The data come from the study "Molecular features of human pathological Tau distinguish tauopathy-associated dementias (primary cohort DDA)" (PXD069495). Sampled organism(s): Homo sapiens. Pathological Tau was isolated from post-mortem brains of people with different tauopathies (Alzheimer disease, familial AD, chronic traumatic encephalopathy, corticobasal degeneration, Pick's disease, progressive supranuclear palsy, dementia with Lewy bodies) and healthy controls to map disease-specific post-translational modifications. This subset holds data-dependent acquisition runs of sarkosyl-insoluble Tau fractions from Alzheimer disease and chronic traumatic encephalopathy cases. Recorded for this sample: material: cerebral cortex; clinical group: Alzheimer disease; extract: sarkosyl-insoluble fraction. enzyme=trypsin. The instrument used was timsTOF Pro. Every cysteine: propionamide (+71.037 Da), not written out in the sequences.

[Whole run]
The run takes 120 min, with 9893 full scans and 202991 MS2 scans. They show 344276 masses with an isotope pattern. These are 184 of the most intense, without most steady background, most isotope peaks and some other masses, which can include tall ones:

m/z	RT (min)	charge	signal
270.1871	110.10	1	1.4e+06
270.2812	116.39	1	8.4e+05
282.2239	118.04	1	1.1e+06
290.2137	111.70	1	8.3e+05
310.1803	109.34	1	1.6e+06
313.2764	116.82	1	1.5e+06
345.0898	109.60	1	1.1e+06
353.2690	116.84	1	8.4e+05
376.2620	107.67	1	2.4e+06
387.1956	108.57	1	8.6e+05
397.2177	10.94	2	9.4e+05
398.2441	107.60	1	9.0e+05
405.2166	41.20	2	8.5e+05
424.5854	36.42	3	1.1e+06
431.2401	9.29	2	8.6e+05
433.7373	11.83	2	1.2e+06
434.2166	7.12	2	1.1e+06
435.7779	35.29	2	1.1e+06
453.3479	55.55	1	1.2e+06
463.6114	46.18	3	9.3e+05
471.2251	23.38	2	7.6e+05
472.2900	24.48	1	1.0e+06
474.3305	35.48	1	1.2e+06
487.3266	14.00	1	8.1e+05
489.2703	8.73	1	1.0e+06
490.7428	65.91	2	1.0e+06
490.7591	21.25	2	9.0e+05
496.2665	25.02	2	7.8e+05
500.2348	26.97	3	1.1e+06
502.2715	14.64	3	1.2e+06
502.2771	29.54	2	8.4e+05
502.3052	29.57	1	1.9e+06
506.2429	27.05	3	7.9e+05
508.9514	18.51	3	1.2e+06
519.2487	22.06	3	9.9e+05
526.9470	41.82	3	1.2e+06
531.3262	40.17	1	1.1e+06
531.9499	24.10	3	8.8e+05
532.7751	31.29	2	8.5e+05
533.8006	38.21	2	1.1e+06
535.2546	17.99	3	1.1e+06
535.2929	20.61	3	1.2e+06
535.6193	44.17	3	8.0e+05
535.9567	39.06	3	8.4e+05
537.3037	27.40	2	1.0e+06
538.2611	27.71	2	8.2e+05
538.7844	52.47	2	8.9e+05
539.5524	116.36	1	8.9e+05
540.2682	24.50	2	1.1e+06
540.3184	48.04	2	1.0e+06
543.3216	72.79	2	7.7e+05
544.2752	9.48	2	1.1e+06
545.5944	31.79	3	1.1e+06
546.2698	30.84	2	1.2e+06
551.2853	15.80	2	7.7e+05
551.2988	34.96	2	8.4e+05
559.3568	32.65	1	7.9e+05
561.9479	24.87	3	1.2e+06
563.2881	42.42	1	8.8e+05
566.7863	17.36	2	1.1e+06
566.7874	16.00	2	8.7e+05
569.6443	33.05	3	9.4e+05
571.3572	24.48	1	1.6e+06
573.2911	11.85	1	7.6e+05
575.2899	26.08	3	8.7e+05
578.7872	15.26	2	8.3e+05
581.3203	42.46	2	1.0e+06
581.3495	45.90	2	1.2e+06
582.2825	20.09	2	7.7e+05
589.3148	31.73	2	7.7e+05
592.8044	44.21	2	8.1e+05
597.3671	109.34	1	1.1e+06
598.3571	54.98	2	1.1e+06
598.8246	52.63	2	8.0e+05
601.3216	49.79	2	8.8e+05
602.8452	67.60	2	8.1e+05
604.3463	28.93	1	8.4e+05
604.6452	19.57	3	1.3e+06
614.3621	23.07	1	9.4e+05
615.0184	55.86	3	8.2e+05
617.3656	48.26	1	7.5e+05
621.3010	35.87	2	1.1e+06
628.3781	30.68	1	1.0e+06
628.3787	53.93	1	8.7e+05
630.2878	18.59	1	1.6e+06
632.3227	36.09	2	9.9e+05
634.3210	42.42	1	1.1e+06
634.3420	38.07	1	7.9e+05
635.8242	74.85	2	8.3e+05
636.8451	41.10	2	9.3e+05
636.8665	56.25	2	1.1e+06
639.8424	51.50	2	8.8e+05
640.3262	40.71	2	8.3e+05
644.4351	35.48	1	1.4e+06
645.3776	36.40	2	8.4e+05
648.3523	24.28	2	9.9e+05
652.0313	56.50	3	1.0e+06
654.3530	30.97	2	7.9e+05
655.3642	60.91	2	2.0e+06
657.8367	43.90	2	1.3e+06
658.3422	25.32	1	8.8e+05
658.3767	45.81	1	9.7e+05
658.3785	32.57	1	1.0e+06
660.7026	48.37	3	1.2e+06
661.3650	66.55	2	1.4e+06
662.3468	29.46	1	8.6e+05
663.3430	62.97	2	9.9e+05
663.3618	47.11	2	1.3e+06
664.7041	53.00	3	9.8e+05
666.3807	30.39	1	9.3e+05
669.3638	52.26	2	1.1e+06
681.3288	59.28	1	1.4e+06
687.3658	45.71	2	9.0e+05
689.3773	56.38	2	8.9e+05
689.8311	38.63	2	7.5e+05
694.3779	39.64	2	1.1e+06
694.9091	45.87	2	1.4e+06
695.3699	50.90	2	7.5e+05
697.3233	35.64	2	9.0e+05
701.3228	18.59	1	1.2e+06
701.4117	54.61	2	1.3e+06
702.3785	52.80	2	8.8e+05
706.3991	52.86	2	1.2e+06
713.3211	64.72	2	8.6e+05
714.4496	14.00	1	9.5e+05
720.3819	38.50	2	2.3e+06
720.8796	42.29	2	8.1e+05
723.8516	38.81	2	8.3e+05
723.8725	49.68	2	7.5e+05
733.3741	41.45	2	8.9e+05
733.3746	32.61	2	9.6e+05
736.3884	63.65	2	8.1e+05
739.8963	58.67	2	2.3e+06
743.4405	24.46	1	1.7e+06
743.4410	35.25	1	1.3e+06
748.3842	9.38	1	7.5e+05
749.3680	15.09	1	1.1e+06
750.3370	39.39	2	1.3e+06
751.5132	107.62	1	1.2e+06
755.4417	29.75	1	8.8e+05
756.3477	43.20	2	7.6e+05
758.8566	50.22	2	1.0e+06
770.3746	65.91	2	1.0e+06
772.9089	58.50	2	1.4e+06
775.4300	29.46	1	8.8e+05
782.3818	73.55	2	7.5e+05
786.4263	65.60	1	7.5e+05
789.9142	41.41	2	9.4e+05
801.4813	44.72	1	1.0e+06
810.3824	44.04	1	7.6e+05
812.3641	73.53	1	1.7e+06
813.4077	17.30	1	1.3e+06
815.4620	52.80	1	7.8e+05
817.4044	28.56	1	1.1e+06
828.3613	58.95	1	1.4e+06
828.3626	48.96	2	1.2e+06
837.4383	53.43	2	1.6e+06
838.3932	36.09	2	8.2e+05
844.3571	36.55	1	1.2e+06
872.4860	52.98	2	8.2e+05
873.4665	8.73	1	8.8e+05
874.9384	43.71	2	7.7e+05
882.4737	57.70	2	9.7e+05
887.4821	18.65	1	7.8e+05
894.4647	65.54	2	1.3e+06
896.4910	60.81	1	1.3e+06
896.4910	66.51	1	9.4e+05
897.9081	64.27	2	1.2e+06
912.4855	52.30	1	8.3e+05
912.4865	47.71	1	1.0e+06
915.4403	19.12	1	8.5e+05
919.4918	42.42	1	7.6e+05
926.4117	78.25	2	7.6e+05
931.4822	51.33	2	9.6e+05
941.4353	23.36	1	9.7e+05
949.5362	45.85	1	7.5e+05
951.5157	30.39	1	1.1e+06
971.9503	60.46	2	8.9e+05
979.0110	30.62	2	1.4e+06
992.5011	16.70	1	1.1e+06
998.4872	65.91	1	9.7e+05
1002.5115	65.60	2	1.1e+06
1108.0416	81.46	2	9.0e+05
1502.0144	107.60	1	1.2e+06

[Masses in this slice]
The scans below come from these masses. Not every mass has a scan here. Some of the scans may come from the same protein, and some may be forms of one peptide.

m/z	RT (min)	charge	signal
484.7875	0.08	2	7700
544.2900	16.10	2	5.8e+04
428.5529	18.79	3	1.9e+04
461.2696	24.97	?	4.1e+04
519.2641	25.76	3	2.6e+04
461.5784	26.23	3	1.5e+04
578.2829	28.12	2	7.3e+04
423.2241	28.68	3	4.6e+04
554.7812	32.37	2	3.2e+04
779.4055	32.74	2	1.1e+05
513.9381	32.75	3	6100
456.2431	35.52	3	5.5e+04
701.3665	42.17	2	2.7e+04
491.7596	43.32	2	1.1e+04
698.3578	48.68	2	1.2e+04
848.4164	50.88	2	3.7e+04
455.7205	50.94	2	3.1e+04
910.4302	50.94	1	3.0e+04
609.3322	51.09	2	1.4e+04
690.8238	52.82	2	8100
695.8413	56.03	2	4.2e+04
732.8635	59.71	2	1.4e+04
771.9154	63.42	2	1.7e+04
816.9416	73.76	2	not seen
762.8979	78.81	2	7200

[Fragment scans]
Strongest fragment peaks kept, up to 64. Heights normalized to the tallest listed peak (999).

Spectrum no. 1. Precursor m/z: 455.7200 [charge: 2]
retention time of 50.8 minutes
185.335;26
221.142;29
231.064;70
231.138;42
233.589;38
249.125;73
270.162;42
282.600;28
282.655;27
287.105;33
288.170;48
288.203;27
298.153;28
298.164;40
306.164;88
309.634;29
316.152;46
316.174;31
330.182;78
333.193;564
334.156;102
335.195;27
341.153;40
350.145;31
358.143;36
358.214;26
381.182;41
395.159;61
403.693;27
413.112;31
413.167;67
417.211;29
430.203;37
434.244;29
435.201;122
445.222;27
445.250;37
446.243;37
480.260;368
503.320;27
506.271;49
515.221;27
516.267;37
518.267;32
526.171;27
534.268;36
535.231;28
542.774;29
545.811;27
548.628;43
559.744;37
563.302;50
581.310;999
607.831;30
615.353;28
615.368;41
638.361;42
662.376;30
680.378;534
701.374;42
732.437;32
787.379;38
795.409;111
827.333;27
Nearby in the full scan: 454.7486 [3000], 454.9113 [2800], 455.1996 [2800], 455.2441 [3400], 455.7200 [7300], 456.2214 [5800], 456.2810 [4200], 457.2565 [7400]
Assigned peaks: 333.193 (y2), 480.260 (y3), 581.310 (y4), 680.378 (y5), 795.409 (y6), 231.064 (b2), 563.302 (y4-H2O), 662.376 (y5-H2O), 413.167 (b4-H2O), 249.125 (int TF), 306.164 (int FW-CO), 316.152 (int DVT), 334.156 (int FW), 435.201 (int TFW)
Possible identities:
  DDVTFWK (0.99)

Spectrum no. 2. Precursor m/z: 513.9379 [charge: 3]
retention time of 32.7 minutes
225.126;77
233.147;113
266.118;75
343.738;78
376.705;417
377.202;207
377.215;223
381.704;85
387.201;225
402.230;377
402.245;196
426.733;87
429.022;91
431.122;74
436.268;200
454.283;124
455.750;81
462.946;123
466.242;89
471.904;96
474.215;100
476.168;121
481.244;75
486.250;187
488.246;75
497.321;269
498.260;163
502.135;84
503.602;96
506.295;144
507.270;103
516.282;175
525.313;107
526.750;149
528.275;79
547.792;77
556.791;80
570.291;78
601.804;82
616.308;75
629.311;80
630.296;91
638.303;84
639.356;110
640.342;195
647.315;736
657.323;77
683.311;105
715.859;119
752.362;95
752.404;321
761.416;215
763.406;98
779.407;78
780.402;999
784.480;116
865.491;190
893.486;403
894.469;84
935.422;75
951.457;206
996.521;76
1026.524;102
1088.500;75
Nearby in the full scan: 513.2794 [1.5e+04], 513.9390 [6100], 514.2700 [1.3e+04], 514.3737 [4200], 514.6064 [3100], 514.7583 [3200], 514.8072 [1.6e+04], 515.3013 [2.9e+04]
Assigned peaks: 402.230 (y4), 516.282 (y5), 647.315 (y6), 454.283 (b4), 525.313 (b5), 640.342 (b6), 780.402 (b8), 893.486 (b9), 498.260 (y5-H2O), 629.311 (y6-H2O), 630.296 (y6-NH3), 436.268 (b4-H2O), 381.704 (b8-H2O²⁺), 497.321 (a5), 752.404 (a8), 865.491 (a9)
Possible identities:
  RPISADS[-18.0106]AIMNPASK (0.85)

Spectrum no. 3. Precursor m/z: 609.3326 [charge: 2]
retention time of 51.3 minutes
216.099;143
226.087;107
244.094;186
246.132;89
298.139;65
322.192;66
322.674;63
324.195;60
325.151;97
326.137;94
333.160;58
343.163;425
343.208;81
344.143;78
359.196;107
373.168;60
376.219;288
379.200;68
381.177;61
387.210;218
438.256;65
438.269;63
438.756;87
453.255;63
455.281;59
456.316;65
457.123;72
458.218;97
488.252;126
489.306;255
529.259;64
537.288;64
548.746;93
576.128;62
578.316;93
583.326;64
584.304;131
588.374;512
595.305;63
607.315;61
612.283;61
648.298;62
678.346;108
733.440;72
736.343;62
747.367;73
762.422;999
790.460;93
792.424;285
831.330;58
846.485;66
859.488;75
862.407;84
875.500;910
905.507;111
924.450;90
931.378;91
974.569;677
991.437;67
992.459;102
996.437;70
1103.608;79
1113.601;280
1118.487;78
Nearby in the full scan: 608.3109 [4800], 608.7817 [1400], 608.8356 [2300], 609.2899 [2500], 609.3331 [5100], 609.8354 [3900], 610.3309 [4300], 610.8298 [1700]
Assigned peaks: 376.219 (y3), 489.306 (y4), 588.374 (y5), 762.422 (y6), 875.500 (y7), 438.256 (y7²⁺), 974.569 (y8), 1103.608 (y9), 244.094 (b2), 343.163 (b3), 359.196 (y3-NH3), 325.151 (b3-H2O), 326.137 (b3-NH3), 612.283 (b5-H2O), 216.099 (a2), 387.210 (int VLC), 488.252 (int CVLT)
Possible identities:
  NEVLCVLTQK (0.99)

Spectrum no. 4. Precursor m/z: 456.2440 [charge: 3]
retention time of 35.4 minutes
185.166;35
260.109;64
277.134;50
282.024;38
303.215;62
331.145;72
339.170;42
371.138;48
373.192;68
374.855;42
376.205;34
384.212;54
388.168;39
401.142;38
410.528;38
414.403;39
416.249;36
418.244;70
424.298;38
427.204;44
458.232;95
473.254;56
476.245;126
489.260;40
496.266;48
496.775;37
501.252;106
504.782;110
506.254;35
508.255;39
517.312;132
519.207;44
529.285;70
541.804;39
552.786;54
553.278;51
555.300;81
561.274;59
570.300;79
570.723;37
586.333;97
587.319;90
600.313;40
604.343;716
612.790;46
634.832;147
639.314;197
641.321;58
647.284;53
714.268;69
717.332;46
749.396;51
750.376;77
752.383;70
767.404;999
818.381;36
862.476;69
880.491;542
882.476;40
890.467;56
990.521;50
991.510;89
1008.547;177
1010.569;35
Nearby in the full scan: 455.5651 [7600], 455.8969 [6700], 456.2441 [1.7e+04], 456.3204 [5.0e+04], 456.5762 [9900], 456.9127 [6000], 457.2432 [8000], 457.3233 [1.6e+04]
Assigned peaks: 303.215 (y2), 418.244 (y3), 517.312 (y4), 604.343 (y5), 767.404 (y6), 384.212 (y6²⁺), 880.491 (y7), 1008.547 (y8), 504.782 (y8²⁺), 570.300 (y9²⁺), 600.313 (b6), 586.333 (y5-H2O), 587.319 (y5-NH3), 749.396 (y6-H2O), 750.376 (y6-NH3), 862.476 (y7-H2O), 990.521 (y8-H2O), 991.510 (y8-NH3), 496.266 (y8-NH3²⁺), 260.109 (int MQ), 331.145 (int AMQ), 373.192 (int MQL), 388.168 (int GAMQ)
Possible identities:
  VGAMQLYSVDRK (0.99)

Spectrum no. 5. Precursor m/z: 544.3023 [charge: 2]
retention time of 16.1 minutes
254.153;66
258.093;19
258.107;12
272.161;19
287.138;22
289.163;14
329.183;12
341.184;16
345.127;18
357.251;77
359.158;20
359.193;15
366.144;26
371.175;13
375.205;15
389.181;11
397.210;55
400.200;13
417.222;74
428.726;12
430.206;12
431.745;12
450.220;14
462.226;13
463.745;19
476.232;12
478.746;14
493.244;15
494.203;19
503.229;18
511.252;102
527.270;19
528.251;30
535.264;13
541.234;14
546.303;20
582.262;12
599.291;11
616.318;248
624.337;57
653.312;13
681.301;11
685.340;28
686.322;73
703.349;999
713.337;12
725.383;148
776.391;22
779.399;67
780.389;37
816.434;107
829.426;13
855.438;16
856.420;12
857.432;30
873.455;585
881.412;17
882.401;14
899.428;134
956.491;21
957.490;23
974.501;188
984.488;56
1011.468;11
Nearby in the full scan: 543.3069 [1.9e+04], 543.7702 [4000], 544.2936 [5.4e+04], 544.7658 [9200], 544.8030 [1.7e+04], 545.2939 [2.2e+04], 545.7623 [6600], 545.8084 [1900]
Assigned peaks: 289.163 (y2), 417.222 (y3), 616.318 (y5), 703.349 (y6), 816.434 (y7), 873.455 (y8), 974.501 (y9), 272.161 (b3), 527.270 (y4-H2O), 528.251 (y4-NH3), 599.291 (y5-NH3), 685.340 (y6-H2O), 686.322 (y6-NH3), 855.438 (y8-H2O), 856.420 (y8-NH3), 956.491 (y9-H2O), 478.746 (y9-H2O²⁺), 254.153 (b3-H2O), 329.183 (int GISA), 359.193 (int TGIS), 957.490 (y9-H2O 13C)
Possible identities:
  LTGISAQQNR (0.99)

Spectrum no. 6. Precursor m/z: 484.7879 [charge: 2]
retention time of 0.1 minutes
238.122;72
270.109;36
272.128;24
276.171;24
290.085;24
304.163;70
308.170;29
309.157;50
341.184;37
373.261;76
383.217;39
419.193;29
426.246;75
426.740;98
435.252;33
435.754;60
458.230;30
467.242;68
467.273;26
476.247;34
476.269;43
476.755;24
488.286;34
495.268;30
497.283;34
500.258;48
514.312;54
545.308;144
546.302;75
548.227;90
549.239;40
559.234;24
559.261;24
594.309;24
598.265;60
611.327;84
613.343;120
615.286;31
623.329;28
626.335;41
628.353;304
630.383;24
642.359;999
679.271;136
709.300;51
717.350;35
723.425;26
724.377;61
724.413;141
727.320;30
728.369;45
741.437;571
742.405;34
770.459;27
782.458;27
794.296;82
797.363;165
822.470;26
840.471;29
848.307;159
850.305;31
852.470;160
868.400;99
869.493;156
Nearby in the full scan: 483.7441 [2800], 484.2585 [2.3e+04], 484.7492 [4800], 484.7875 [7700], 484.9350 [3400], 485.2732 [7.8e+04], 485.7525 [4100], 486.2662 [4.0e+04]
Assigned peaks: 514.312 (y4), 628.353 (y5), 741.437 (y6), 869.493 (y7), 435.252 (y7²⁺), 341.184 (y3-NH3), 497.283 (y4-NH3), 611.327 (y5-NH3), 724.413 (y6-NH3), 852.470 (y7-NH3), 426.740 (y7-NH3²⁺), 476.269 (p-NH3²⁺)
Possible identities:
  VQLNRPNK (0.99)

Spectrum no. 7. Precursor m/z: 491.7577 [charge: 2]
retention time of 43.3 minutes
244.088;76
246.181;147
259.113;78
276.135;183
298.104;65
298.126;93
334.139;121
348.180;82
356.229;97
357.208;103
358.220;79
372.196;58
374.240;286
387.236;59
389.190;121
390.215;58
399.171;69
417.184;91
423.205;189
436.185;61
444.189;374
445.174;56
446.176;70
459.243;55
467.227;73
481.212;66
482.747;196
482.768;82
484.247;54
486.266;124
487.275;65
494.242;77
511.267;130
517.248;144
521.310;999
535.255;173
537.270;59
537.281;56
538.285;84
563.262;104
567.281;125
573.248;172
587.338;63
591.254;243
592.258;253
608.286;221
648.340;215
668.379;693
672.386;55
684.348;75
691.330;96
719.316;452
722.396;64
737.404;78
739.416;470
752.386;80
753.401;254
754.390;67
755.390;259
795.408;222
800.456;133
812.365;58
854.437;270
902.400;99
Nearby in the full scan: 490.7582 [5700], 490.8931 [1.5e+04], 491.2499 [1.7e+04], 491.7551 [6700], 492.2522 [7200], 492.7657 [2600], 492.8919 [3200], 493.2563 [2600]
Assigned peaks: 246.181 (y2), 374.240 (y3), 521.310 (y4), 668.379 (y5), 739.416 (y6), 854.437 (y7), 356.229 (y3-H2O), 722.396 (y6-NH3), 298.104 (b3-NH3), 444.189 (b4-H2O), 445.174 (b4-NH3), 591.254 (b5-H2O), 719.316 (b6-H2O), 482.747 (p-H2O²⁺), 276.135 (int FQ), 334.139 (int DAF), 423.205 (int FFQ), 481.212 (int DAFF), 494.242 (int AFFQ)
Possible identities:
  QDAFFQVK (0.99)

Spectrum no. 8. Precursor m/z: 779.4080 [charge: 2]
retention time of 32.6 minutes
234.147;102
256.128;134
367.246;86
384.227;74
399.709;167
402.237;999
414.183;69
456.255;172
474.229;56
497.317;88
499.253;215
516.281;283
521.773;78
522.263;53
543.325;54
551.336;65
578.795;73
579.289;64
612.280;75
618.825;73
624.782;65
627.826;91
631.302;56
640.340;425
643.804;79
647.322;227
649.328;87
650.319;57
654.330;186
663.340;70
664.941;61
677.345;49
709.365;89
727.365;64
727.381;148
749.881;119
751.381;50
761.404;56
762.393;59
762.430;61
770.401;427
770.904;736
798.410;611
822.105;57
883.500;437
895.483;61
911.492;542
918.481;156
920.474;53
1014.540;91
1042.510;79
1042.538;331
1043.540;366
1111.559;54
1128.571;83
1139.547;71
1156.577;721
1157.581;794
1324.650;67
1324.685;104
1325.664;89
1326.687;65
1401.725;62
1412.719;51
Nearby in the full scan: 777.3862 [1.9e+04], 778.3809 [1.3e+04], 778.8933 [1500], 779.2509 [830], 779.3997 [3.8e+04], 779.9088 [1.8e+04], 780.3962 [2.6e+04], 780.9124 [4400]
Relative to scan 2, the neutral mass is about 18.01 Da heavier. Recurring here: that scan's b6, y4, y5 and y6. Shifted by that mass: scan 2's b8 to 798.410, b9 to 911.492.
Assigned peaks: 234.147 (y2), 402.237 (y4), 516.281 (y5), 647.322 (y6), 918.481 (y9), 1401.725 (y14), 367.246 (b3), 640.340 (b6), 727.381 (b7), 798.410 (b8), 399.709 (b8²⁺), 911.492 (b9), 456.255 (b9²⁺), 1042.538 (b10), 521.773 (b10²⁺), 1156.577 (b11), 578.795 (b11²⁺), 1324.685 (b13), 384.227 (y4-H2O), 499.253 (y5-NH3), 709.365 (b7-H2O), 1139.547 (b11-NH3), 654.330 (b13-NH3²⁺), 883.500 (a9), 1014.540 (a10), 770.401 (p-H2O²⁺), 770.904 (p-NH3²⁺), 256.128 (int PAS), 414.183 (int MNPA), 1043.540 (b10 13C), 1157.581 (b11 13C)
Possible identities:
  RPISADSAIMNPASK (0.99)

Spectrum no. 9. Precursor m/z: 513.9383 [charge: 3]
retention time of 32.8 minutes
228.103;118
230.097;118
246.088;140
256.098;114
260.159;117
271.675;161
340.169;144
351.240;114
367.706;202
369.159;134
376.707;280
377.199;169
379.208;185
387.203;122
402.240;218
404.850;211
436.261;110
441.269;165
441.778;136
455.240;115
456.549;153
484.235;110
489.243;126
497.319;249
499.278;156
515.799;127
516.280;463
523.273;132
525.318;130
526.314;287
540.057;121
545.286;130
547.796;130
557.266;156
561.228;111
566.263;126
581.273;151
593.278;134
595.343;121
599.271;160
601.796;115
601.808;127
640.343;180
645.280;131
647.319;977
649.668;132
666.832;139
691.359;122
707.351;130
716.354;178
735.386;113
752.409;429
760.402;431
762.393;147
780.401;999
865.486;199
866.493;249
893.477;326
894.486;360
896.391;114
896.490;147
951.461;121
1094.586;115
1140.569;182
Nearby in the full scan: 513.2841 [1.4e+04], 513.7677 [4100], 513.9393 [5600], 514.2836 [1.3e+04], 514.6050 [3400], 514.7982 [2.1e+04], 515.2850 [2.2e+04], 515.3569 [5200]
Assigned peaks: 402.240 (y4), 516.280 (y5), 647.319 (y6), 760.402 (y7), 525.318 (b5), 640.343 (b6), 780.401 (b8), 893.477 (b9), 436.261 (b4-H2O), 691.359 (b7-H2O), 762.393 (b8-H2O), 497.319 (a5), 752.409 (a8), 865.486 (a9), 894.486 (b9 13C)
Possible identities:
  RPISADS[-18.0106]AIMNPASK (0.40)

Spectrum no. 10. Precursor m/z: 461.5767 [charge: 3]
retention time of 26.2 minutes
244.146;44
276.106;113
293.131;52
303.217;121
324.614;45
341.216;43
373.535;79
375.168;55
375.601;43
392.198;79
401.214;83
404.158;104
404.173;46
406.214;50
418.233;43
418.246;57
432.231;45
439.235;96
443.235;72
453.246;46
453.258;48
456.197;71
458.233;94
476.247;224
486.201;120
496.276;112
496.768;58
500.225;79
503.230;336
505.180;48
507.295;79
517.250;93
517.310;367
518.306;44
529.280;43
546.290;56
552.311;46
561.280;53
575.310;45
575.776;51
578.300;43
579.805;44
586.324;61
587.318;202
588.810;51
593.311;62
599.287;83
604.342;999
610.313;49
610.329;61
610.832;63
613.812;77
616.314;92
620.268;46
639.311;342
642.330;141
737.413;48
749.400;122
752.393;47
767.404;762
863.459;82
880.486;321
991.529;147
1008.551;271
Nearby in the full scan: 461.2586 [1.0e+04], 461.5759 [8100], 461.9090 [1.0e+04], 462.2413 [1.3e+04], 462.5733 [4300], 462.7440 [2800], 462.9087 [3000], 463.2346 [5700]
Relative to scan 4, this peptide measures about 16.00 Da heavier. Shared peaks include scan 4's y2, y3, y4, y5, y6, y7 and y8. Moved by the same mass, divided by the ion's charge: that scan's b6 to 616.314, y9²⁺ to 578.300.
Assigned peaks: 303.217 (y2), 418.246 (y3), 517.310 (y4), 604.342 (y5), 767.404 (y6), 880.486 (y7), 1008.551 (y8), 578.300 (y9²⁺), 613.812 (y10²⁺), 642.330 (y11²⁺), 375.168 (b4), 503.230 (b5), 616.314 (b6), 401.214 (y3-NH3), 586.324 (y5-H2O), 587.318 (y5-NH3), 749.400 (y6-H2O), 863.459 (y7-NH3), 432.231 (y7-NH3²⁺), 991.529 (y8-NH3), 610.329 (y11-CH4SO²⁺), 486.201 (b5-NH3), 599.287 (b6-NH3), 404.158 (int GAM[+15.9949]Q), 610.832 (y11-CH4SO²⁺ 13C)
Possible identities:
  VGAM[+15.9949]QLYSVDRK (0.99)

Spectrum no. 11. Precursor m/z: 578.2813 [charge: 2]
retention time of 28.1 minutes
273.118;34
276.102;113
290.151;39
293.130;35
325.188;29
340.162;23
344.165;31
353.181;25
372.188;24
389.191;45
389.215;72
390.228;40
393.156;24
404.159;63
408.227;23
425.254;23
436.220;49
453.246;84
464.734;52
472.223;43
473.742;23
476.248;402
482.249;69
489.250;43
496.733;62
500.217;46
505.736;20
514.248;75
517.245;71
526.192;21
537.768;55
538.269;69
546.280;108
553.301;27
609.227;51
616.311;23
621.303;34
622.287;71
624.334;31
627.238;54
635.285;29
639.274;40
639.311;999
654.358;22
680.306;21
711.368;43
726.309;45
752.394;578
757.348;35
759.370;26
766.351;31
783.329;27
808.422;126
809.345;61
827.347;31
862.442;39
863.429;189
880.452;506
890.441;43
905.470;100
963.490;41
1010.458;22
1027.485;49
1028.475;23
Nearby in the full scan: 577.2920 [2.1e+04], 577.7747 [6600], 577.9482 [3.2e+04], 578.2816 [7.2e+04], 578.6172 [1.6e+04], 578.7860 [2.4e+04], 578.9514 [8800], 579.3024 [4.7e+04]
Assigned peaks: 389.215 (y3), 476.248 (y4), 639.311 (y5), 752.394 (y6), 880.452 (y7), 1027.485 (y8), 514.248 (y8²⁺), 276.102 (b3), 404.159 (b4), 517.245 (b5), 680.306 (b6), 273.118 (y2-NH3), 372.188 (y3-NH3), 621.303 (y5-H2O), 622.287 (y5-NH3), 862.442 (y7-H2O), 863.429 (y7-NH3), 963.490 (y8-CH4SO), 1010.458 (y8-NH3), 482.249 (y8-CH4SO²⁺), 505.736 (y8-NH3²⁺), 340.162 (b4-CH4SO), 453.246 (b5-CH4SO), 500.217 (b5-NH3), 616.311 (b6-CH4SO), 489.250 (a5), 546.280 (p-CH4SO²⁺)
Possible identities:
  GAM[+15.9949]QLYSVDR (0.99)

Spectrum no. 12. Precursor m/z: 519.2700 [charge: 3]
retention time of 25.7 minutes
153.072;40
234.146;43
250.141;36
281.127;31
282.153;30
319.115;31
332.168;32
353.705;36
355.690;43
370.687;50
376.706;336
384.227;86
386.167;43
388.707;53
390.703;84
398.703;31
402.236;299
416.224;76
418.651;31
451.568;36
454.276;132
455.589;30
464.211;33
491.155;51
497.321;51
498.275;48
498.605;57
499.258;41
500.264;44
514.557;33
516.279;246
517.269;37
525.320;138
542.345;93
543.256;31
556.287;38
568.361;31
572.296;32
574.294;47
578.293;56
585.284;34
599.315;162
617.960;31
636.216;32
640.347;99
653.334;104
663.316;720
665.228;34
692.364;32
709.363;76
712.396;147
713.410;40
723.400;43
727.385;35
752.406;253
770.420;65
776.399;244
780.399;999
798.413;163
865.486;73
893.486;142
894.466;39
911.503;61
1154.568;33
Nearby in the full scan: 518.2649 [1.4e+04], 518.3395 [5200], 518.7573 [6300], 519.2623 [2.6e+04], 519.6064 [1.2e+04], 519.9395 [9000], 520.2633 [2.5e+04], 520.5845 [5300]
Against scan 2, this peptide measures about 16.00 Da heavier. The peaks in common include that scan's b4, b5, b6, b8, b9, y4 and y5. Moved by the same mass: that scan's y6 to 663.316.
Assigned peaks: 234.146 (y2), 402.236 (y4), 516.279 (y5), 663.316 (y6), 776.399 (y7), 388.707 (y7²⁺), 454.276 (b4), 525.320 (b5), 640.347 (b6), 709.363 (b7), 780.399 (b8), 390.703 (b8²⁺), 893.486 (b9), 1154.568 (b11), 384.227 (y4-H2O), 498.275 (y5-H2O), 499.258 (y5-NH3), 599.315 (y6-CH4SO), 712.396 (y7-CH4SO), 543.256 (y11-NH3²⁺), 497.321 (a5), 752.406 (a8), 865.486 (a9)
Possible identities:
  RPISADS[-18.0106]AIM[+15.9949]NPASK (0.80)

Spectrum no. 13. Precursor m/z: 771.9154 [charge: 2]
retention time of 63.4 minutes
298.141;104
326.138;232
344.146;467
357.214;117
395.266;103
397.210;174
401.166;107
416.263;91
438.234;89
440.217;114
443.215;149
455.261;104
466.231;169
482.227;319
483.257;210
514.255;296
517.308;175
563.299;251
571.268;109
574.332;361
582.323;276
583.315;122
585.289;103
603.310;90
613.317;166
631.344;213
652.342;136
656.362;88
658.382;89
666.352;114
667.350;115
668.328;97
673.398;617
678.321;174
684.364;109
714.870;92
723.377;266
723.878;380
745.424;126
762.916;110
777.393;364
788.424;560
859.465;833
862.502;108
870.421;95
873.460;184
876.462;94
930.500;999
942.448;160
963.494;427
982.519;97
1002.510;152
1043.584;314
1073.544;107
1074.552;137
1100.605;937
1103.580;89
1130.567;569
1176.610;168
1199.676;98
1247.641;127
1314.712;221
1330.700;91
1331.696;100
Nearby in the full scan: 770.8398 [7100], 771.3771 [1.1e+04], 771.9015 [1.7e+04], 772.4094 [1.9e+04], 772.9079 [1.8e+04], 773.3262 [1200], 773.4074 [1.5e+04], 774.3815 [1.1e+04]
Assigned peaks: 416.263 (y3), 517.308 (y4), 574.332 (y5), 673.398 (y6), 788.424 (y7), 859.465 (y8), 930.500 (y9), 1043.584 (y10), 1100.605 (y11), 1199.676 (y12), 1314.712 (y13), 344.146 (b3), 443.215 (b4), 613.317 (b6), 684.364 (b7), 870.421 (b9), 326.138 (b3-H2O), 482.227 (b5-H2O), 666.352 (b7-H2O), 656.362 (a7)
Possible identities:
  EVDVGLAADVGTLQR (0.99)
Probably mixed in: VPTANVSVVDLTCR (2+, m/z 772.91): 483.257 (b5), 563.299 (y4), 582.323 (b6), 678.321 (y5), 777.393 (y6), 876.462 (y7), 963.494 (y8), 982.519 (b10), 1176.610 (y10), 1247.641 (y11)

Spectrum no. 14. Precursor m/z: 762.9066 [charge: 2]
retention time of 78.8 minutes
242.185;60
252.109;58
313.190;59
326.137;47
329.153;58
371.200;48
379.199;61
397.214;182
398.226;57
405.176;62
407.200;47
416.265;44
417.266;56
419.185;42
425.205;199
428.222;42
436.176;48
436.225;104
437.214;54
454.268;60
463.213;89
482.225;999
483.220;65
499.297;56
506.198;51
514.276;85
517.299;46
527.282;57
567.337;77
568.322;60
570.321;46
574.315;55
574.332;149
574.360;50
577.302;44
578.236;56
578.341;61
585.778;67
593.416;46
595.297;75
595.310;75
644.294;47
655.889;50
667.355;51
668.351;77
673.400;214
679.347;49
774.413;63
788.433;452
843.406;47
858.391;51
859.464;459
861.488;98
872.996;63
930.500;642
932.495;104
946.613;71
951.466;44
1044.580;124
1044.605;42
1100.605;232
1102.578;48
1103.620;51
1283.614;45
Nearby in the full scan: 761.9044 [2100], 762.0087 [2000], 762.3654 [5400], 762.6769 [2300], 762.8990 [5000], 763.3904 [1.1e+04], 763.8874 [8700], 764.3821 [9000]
Against scan 13, this peptide measures about 18.02 Da lighter. The peaks in common include that scan's y3, y5, y6, y7, y8, y9 and y11. Shifted by that mass: that scan's b3 to 326.137, b4 to 425.205, b6 to 595.310.
Assigned peaks: 416.265 (y3), 574.332 (y5), 673.400 (y6), 788.433 (y7), 859.464 (y8), 930.500 (y9), 1100.605 (y11), 326.137 (b3), 425.205 (b4), 482.225 (b5), 595.310 (b6), 499.297 (y4-H2O), 577.302 (b6-H2O), 313.190 (int GLAA)
Possible identities:
  [-18.0106]-EVDVGLAADVGTLQR (0.75)

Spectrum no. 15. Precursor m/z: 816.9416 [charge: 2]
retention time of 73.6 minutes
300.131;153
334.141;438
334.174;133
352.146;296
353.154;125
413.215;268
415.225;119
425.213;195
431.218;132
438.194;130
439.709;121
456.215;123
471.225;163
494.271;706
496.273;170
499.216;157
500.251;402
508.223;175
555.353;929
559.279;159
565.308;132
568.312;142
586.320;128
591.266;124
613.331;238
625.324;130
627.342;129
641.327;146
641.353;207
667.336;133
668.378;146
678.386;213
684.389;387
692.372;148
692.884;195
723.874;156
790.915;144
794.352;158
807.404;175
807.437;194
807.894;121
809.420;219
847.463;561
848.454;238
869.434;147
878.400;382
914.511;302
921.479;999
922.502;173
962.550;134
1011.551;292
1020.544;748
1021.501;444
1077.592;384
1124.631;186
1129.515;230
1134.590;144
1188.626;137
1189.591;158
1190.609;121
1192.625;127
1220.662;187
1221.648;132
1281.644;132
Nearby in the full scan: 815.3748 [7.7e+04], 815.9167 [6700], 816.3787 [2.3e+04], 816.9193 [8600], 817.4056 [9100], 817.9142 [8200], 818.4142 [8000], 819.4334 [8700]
Assigned peaks: 494.271 (y4), 565.308 (y5), 678.386 (y6), 807.437 (y7), 921.479 (y8), 1020.544 (y9), 1220.662 (y11), 413.215 (b4), 500.251 (b5), 613.331 (b6), 809.420 (b8-NH3), 300.131 (int GNQ)
Possible identities:
  IGNQSLVNELAFTAR (0.99)

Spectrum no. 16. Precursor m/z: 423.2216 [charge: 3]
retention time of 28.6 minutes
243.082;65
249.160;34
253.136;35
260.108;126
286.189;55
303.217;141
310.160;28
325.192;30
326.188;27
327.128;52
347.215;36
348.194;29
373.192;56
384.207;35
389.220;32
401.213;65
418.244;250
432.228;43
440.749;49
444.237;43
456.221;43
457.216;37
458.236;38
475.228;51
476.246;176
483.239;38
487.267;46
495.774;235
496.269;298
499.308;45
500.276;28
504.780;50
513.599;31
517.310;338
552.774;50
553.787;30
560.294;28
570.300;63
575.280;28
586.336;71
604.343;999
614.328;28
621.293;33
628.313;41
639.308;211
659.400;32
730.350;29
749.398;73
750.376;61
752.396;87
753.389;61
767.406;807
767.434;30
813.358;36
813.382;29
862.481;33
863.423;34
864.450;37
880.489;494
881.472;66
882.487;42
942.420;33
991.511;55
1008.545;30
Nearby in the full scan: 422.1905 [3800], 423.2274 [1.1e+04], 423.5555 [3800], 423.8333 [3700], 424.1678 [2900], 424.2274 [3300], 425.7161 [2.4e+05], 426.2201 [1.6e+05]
Relative to scan 4, the neutral mass is about 99.07 Da lighter. The peaks in common include that scan's y4, y5, y6, y6²⁺, y7, y8, y8²⁺ and y9²⁺.
Assigned peaks: 303.217 (y2), 418.244 (y3), 517.310 (y4), 604.343 (y5), 767.406 (y6), 384.207 (y6²⁺), 880.489 (y7), 440.749 (y7²⁺), 1008.545 (y8), 504.780 (y8²⁺), 570.300 (y9²⁺), 260.108 (b3), 286.189 (y2-NH3), 401.213 (y3-NH3), 586.336 (y5-H2O), 749.398 (y6-H2O), 750.376 (y6-NH3), 862.481 (y7-H2O), 495.774 (y8-H2O²⁺), 496.269 (y8-NH3²⁺), 483.239 (b5-H2O), 373.192 (int MQL), 458.236 (int SVDR)
Possible identities:
  GAMQLYSVDRK (0.99)

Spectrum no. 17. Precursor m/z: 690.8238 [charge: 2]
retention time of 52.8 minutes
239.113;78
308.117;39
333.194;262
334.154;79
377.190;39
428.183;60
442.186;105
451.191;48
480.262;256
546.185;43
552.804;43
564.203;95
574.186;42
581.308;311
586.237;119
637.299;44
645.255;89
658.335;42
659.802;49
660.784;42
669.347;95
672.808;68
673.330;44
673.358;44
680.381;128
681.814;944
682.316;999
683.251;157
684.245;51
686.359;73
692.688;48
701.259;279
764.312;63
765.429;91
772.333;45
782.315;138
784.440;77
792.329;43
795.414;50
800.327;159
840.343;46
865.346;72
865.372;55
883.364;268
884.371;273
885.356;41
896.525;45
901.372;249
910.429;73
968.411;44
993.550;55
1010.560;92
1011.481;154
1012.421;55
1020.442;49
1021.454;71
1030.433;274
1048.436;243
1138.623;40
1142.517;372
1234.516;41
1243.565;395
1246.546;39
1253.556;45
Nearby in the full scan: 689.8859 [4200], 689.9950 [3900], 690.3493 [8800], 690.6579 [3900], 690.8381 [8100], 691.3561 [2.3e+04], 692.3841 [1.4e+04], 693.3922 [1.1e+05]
Compared with scan 1, the neutral mass is about 470.21 Da heavier. Shared peaks include that scan's y2, y3, y4, y5 and y6. Moved by the same mass: that scan's b2 to 701.259 (b6 here).
Assigned peaks: 333.194 (y2), 480.262 (y3), 581.308 (y4), 680.381 (y5), 795.414 (y6), 910.429 (y7), 1011.481 (y8), 1142.517 (y9), 1243.565 (y10), 239.113 (b2), 586.237 (b5), 701.259 (b6), 800.327 (b7), 901.372 (b8), 451.191 (b8²⁺), 1048.436 (b9), 1234.516 (b10), 683.251 (b6-H2O), 782.315 (b7-H2O), 883.364 (b8-H2O), 442.186 (b8-H2O²⁺), 1030.433 (b9-H2O), 772.333 (a7), 1020.442 (a9), 681.814 (p-H2O²⁺), 682.316 (p-NH3²⁺), 334.154 (int FW), 884.371 (b8-H2O 13C)
Possible identities:
  HTMTDDVTFWK (0.99)

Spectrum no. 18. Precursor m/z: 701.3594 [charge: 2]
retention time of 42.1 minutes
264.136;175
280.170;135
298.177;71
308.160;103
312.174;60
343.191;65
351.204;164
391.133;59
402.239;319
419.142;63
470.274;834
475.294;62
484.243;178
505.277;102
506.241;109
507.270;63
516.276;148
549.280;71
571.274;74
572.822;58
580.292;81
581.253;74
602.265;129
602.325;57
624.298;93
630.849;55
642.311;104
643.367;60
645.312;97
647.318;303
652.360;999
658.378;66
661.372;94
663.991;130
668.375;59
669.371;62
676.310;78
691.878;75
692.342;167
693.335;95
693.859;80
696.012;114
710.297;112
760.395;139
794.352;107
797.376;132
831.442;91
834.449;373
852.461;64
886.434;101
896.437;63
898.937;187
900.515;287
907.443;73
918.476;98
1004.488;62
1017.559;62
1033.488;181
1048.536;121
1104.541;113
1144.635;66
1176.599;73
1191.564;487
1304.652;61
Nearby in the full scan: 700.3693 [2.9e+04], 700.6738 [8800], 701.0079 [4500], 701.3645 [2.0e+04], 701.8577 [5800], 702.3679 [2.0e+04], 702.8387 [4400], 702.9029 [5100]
Relative to scan 8, the neutral mass is about 156.10 Da lighter. Shared peaks include that scan's y4, y5, y6 and y9. Shifted by that mass: scan 8's b6 to 484.243 (b5 here), b7 to 571.274 (b6 here), b8 to 642.311 (b7 here), b10 to 886.434 (b9 here).
Assigned peaks: 402.239 (y4), 516.276 (y5), 647.318 (y6), 760.395 (y7), 831.442 (y8), 918.476 (y9), 1033.488 (y10), 1104.541 (y11), 1191.564 (y12), 1304.652 (y13), 298.177 (b3), 484.243 (b5), 571.274 (b6), 642.311 (b7), 886.434 (b9), 280.170 (b3-H2O), 351.204 (b4-H2O), 624.298 (b7-H2O), 692.342 (p-H2O²⁺)
Possible identities:
  PISADSAIMNPASK (0.99)

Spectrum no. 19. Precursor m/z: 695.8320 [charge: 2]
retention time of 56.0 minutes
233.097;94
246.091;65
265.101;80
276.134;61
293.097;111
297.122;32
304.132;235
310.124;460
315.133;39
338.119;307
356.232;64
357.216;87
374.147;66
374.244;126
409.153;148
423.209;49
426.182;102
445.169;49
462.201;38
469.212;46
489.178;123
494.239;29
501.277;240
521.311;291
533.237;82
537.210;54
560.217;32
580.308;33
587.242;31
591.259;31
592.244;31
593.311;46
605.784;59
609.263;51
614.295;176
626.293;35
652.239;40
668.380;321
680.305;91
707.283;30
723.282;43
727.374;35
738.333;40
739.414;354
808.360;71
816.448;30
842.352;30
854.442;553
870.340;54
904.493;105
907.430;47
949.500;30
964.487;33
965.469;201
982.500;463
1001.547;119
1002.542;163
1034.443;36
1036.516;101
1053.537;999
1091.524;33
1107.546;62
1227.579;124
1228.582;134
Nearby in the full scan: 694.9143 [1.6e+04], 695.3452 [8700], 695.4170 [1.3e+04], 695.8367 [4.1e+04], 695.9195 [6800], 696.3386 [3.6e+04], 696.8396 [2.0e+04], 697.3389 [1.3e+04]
Relative to scan 7, the neutral mass is about 408.15 Da heavier. Shared peaks include scan 7's y3, y4, y5, y6 and y7.
Assigned peaks: 374.244 (y3), 521.311 (y4), 668.380 (y5), 739.414 (y6), 854.442 (y7), 982.500 (y8), 1053.537 (y9), 1227.579 (y10), 614.295 (y10²⁺), 338.119 (b2), 409.153 (b3), 537.210 (b4), 652.239 (b5), 723.282 (b6), 870.340 (b7), 356.232 (y3-H2O), 357.216 (y3-NH3), 964.487 (y8-H2O), 965.469 (y8-NH3), 1036.516 (y9-NH3), 605.784 (y10-NH3²⁺), 310.124 (a2), 842.352 (a7), 246.091 (int CA), 276.134 (int FQ), 374.147 (int CAQ), 462.201 (int QDAF), 489.178 (int CAQD), 494.239 (int AFFQ), 1228.582 (y10 13C)
Possible identities:
  YCAQDAFFQVK (0.99)

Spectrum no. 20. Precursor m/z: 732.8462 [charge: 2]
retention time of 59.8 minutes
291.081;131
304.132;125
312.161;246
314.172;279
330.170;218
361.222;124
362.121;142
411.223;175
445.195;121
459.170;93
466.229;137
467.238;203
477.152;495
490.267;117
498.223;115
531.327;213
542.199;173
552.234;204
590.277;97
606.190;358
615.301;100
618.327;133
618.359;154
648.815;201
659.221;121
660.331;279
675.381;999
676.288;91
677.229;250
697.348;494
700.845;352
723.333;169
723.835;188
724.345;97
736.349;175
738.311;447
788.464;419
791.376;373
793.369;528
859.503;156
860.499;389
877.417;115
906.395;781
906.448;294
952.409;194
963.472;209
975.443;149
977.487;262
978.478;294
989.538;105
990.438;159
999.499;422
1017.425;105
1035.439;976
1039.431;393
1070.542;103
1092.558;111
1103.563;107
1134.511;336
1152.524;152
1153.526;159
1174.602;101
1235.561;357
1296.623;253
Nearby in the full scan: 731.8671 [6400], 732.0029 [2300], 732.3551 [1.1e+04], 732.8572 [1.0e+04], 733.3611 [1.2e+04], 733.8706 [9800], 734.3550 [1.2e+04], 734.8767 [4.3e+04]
Assigned peaks: 361.222 (y3), 531.327 (y5), 618.359 (y6), 675.381 (y7), 788.464 (y8), 859.503 (y9), 1103.563 (y11), 1174.602 (y12), 291.081 (b2), 362.121 (b3), 477.152 (b4), 606.190 (b5), 677.229 (b6), 659.221 (b6-H2O), 723.835 (p-H2O²⁺), 314.172 (int EAL)
Possible identities:
  [+27.9949]-MMADEALGSGLVSR (0.85)

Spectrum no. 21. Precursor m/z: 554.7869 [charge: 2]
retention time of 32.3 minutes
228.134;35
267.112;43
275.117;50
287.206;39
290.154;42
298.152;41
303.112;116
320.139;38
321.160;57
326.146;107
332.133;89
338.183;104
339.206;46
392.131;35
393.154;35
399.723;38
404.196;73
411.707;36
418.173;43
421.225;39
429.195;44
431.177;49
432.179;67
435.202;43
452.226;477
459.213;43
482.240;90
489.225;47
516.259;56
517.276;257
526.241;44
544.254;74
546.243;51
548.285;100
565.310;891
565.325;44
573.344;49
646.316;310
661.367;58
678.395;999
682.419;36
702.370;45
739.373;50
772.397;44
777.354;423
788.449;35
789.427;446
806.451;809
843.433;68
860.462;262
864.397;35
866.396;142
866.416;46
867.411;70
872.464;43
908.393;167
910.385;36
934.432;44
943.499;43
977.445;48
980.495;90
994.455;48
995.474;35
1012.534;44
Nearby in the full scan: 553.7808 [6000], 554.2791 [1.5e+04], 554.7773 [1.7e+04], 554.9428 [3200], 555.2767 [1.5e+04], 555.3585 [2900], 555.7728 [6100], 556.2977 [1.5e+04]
Assigned peaks: 338.183 (y2), 452.226 (y3), 565.310 (y4), 678.395 (y5), 806.451 (y6), 980.495 (y7), 303.112 (b3), 544.254 (b5), 321.160 (y2-NH3), 435.202 (y3-NH3), 548.285 (y4-NH3), 661.367 (y5-NH3), 789.427 (y6-NH3), 482.240 (y7-NH3²⁺), 526.241 (b5-H2O), 275.117 (a3), 516.259 (a5), 228.134 (int IN)
Possible identities:
  AGCQIINYR (0.99)

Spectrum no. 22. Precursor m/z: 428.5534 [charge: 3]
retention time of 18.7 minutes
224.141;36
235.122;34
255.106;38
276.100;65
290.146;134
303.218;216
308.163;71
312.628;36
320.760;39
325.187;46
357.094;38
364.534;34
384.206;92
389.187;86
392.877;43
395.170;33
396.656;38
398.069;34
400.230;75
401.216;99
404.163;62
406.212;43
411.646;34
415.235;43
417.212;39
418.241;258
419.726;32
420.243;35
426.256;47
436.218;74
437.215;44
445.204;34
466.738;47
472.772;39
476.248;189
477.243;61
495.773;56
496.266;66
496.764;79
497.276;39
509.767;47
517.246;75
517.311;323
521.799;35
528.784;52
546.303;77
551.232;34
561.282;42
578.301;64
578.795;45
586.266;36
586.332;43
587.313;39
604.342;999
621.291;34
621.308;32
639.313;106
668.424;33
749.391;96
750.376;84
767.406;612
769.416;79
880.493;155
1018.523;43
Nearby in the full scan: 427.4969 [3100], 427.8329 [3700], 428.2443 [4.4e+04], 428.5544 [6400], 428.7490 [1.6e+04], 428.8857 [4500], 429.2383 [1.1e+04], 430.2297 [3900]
Relative to scan 16, the neutral mass is about 16.00 Da heavier. Recurring here: that scan's y2, y3, y4, y5, y6, y6²⁺ and y7. Moved by the same mass, divided by the ion's charge: scan 16's b3 to 276.100, y9²⁺ to 578.301.
Assigned peaks: 303.218 (y2), 418.241 (y3), 517.311 (y4), 604.342 (y5), 767.406 (y6), 384.206 (y6²⁺), 880.493 (y7), 578.301 (y9²⁺), 276.100 (b3), 404.163 (b4), 517.246 (b5), 400.230 (y3-H2O), 401.216 (y3-NH3), 586.332 (y5-H2O), 587.313 (y5-NH3), 749.391 (y6-H2O), 750.376 (y6-NH3), 495.773 (y8-H2O²⁺), 496.266 (y8-NH3²⁺), 389.187 (int M[+15.9949]QL), 496.764 (y8-NH3²⁺ 13C)
Possible identities:
  GAM[+15.9949]QLYSVDRK (0.99)

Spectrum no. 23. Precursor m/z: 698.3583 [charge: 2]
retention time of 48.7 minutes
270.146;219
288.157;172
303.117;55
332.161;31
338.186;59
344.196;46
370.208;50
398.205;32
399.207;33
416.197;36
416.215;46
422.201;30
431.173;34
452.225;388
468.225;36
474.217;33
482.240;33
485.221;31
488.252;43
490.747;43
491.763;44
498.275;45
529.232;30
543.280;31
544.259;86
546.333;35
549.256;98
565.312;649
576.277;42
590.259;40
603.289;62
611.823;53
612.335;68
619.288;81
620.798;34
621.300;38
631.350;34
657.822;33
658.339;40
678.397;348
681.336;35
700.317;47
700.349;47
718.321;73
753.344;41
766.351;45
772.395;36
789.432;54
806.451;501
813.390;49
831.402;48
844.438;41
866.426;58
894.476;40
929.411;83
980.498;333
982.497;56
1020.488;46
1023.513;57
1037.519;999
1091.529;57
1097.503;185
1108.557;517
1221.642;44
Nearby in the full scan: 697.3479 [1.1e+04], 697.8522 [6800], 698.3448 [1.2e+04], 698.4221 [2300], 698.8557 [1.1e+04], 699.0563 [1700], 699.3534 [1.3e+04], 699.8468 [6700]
Against scan 21, this peptide measures about 287.14 Da heavier. Recurring here: that scan's y2, y3, y4, y5, y6 and y7. Shifted by that mass: scan 21's b3 to 590.259 (b6 here), b5 to 831.402 (b8 here).
Assigned peaks: 338.186 (y2), 452.225 (y3), 565.312 (y4), 678.397 (y5), 806.451 (y6), 980.498 (y7), 490.747 (y7²⁺), 1037.519 (y8), 1108.557 (y9), 1221.642 (y10), 288.157 (b3), 416.215 (b5), 590.259 (b6), 718.321 (b7), 831.402 (b8), 789.432 (y6-NH3), 482.240 (y7-NH3²⁺), 1020.488 (y8-NH3), 1091.529 (y9-NH3), 270.146 (b3-H2O), 398.205 (b5-H2O), 813.390 (b8-H2O), 416.197 (int CQI), 431.173 (int AGCQ)
Possible identities:
  SSLAGCQIINYR (0.99)

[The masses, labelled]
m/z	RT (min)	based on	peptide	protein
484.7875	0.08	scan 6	VQLNRPNK	ECH1
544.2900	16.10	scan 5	LTGISAQQNR	CLTC
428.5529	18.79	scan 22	GAM[+15.9949]QLYSVDRK	CLTC (or a close relative)
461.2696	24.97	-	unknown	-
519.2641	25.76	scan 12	RPISADS[-18.0106]AIM[+15.9949]NPASK (uncertain)	CLTC, if the peptide is right
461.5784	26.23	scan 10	VGAM[+15.9949]QLYSVDRK	CLTC (or a close relative)
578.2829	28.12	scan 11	GAM[+15.9949]QLYSVDR	CLTC (or a close relative)
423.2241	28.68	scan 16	GAMQLYSVDRK	CLTC (or a close relative)
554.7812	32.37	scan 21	AGCQIINYR	CLTC
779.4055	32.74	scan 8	RPISADSAIMNPASK	CLTC
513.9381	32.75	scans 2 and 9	RPISADS[-18.0106]AIMNPASK	CLTC
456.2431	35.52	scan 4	VGAMQLYSVDRK	CLTC (or a close relative)
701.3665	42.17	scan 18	PISADSAIMNPASK	CLTC
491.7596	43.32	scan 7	QDAFFQVK	ECH1
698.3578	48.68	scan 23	SSLAGCQIINYR	CLTC
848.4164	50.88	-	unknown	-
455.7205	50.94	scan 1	DDVTFWK	CLTC
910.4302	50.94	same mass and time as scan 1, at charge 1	DDVTFWK	CLTC
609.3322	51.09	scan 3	NEVLCVLTQK	GSDME
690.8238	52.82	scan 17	HTMTDDVTFWK	CLTC
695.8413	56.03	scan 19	YCAQDAFFQVK	ECH1
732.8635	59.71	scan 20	[+27.9949]-MMADEALGSGLVSR	ECH1
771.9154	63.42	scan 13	EVDVGLAADVGTLQR	ECH1
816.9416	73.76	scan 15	IGNQSLVNELAFTAR	ECH1
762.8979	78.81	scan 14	[-18.0106]-EVDVGLAADVGTLQR (uncertain)	ECH1, if the peptide is right

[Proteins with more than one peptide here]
- Scans 1, 2, 4, 5, 8, 10, 11, 16, 17, 18, 21, 22 and 23: 10 peptides of Clathrin heavy chain 1 (CLTC, Q00610). These scans cover residues 64-78, 102-112, 146-157, 167-176 and 178-189 of its 1675 residues. 3 of the peptides could also come from a close relative. Scans 9 and 12 may belong here too.
- Scans 6, 7, 13, 15, 19 and 20: 6 peptides of Delta(3,5)-Delta(2,4)-dienoyl-CoA isomerase, mitochondrial (ECH1, Q13011). These scans cover residues 70-77, 186-211, 216-230 and 232-245 of its 328 residues. Scan 14 may belong here too.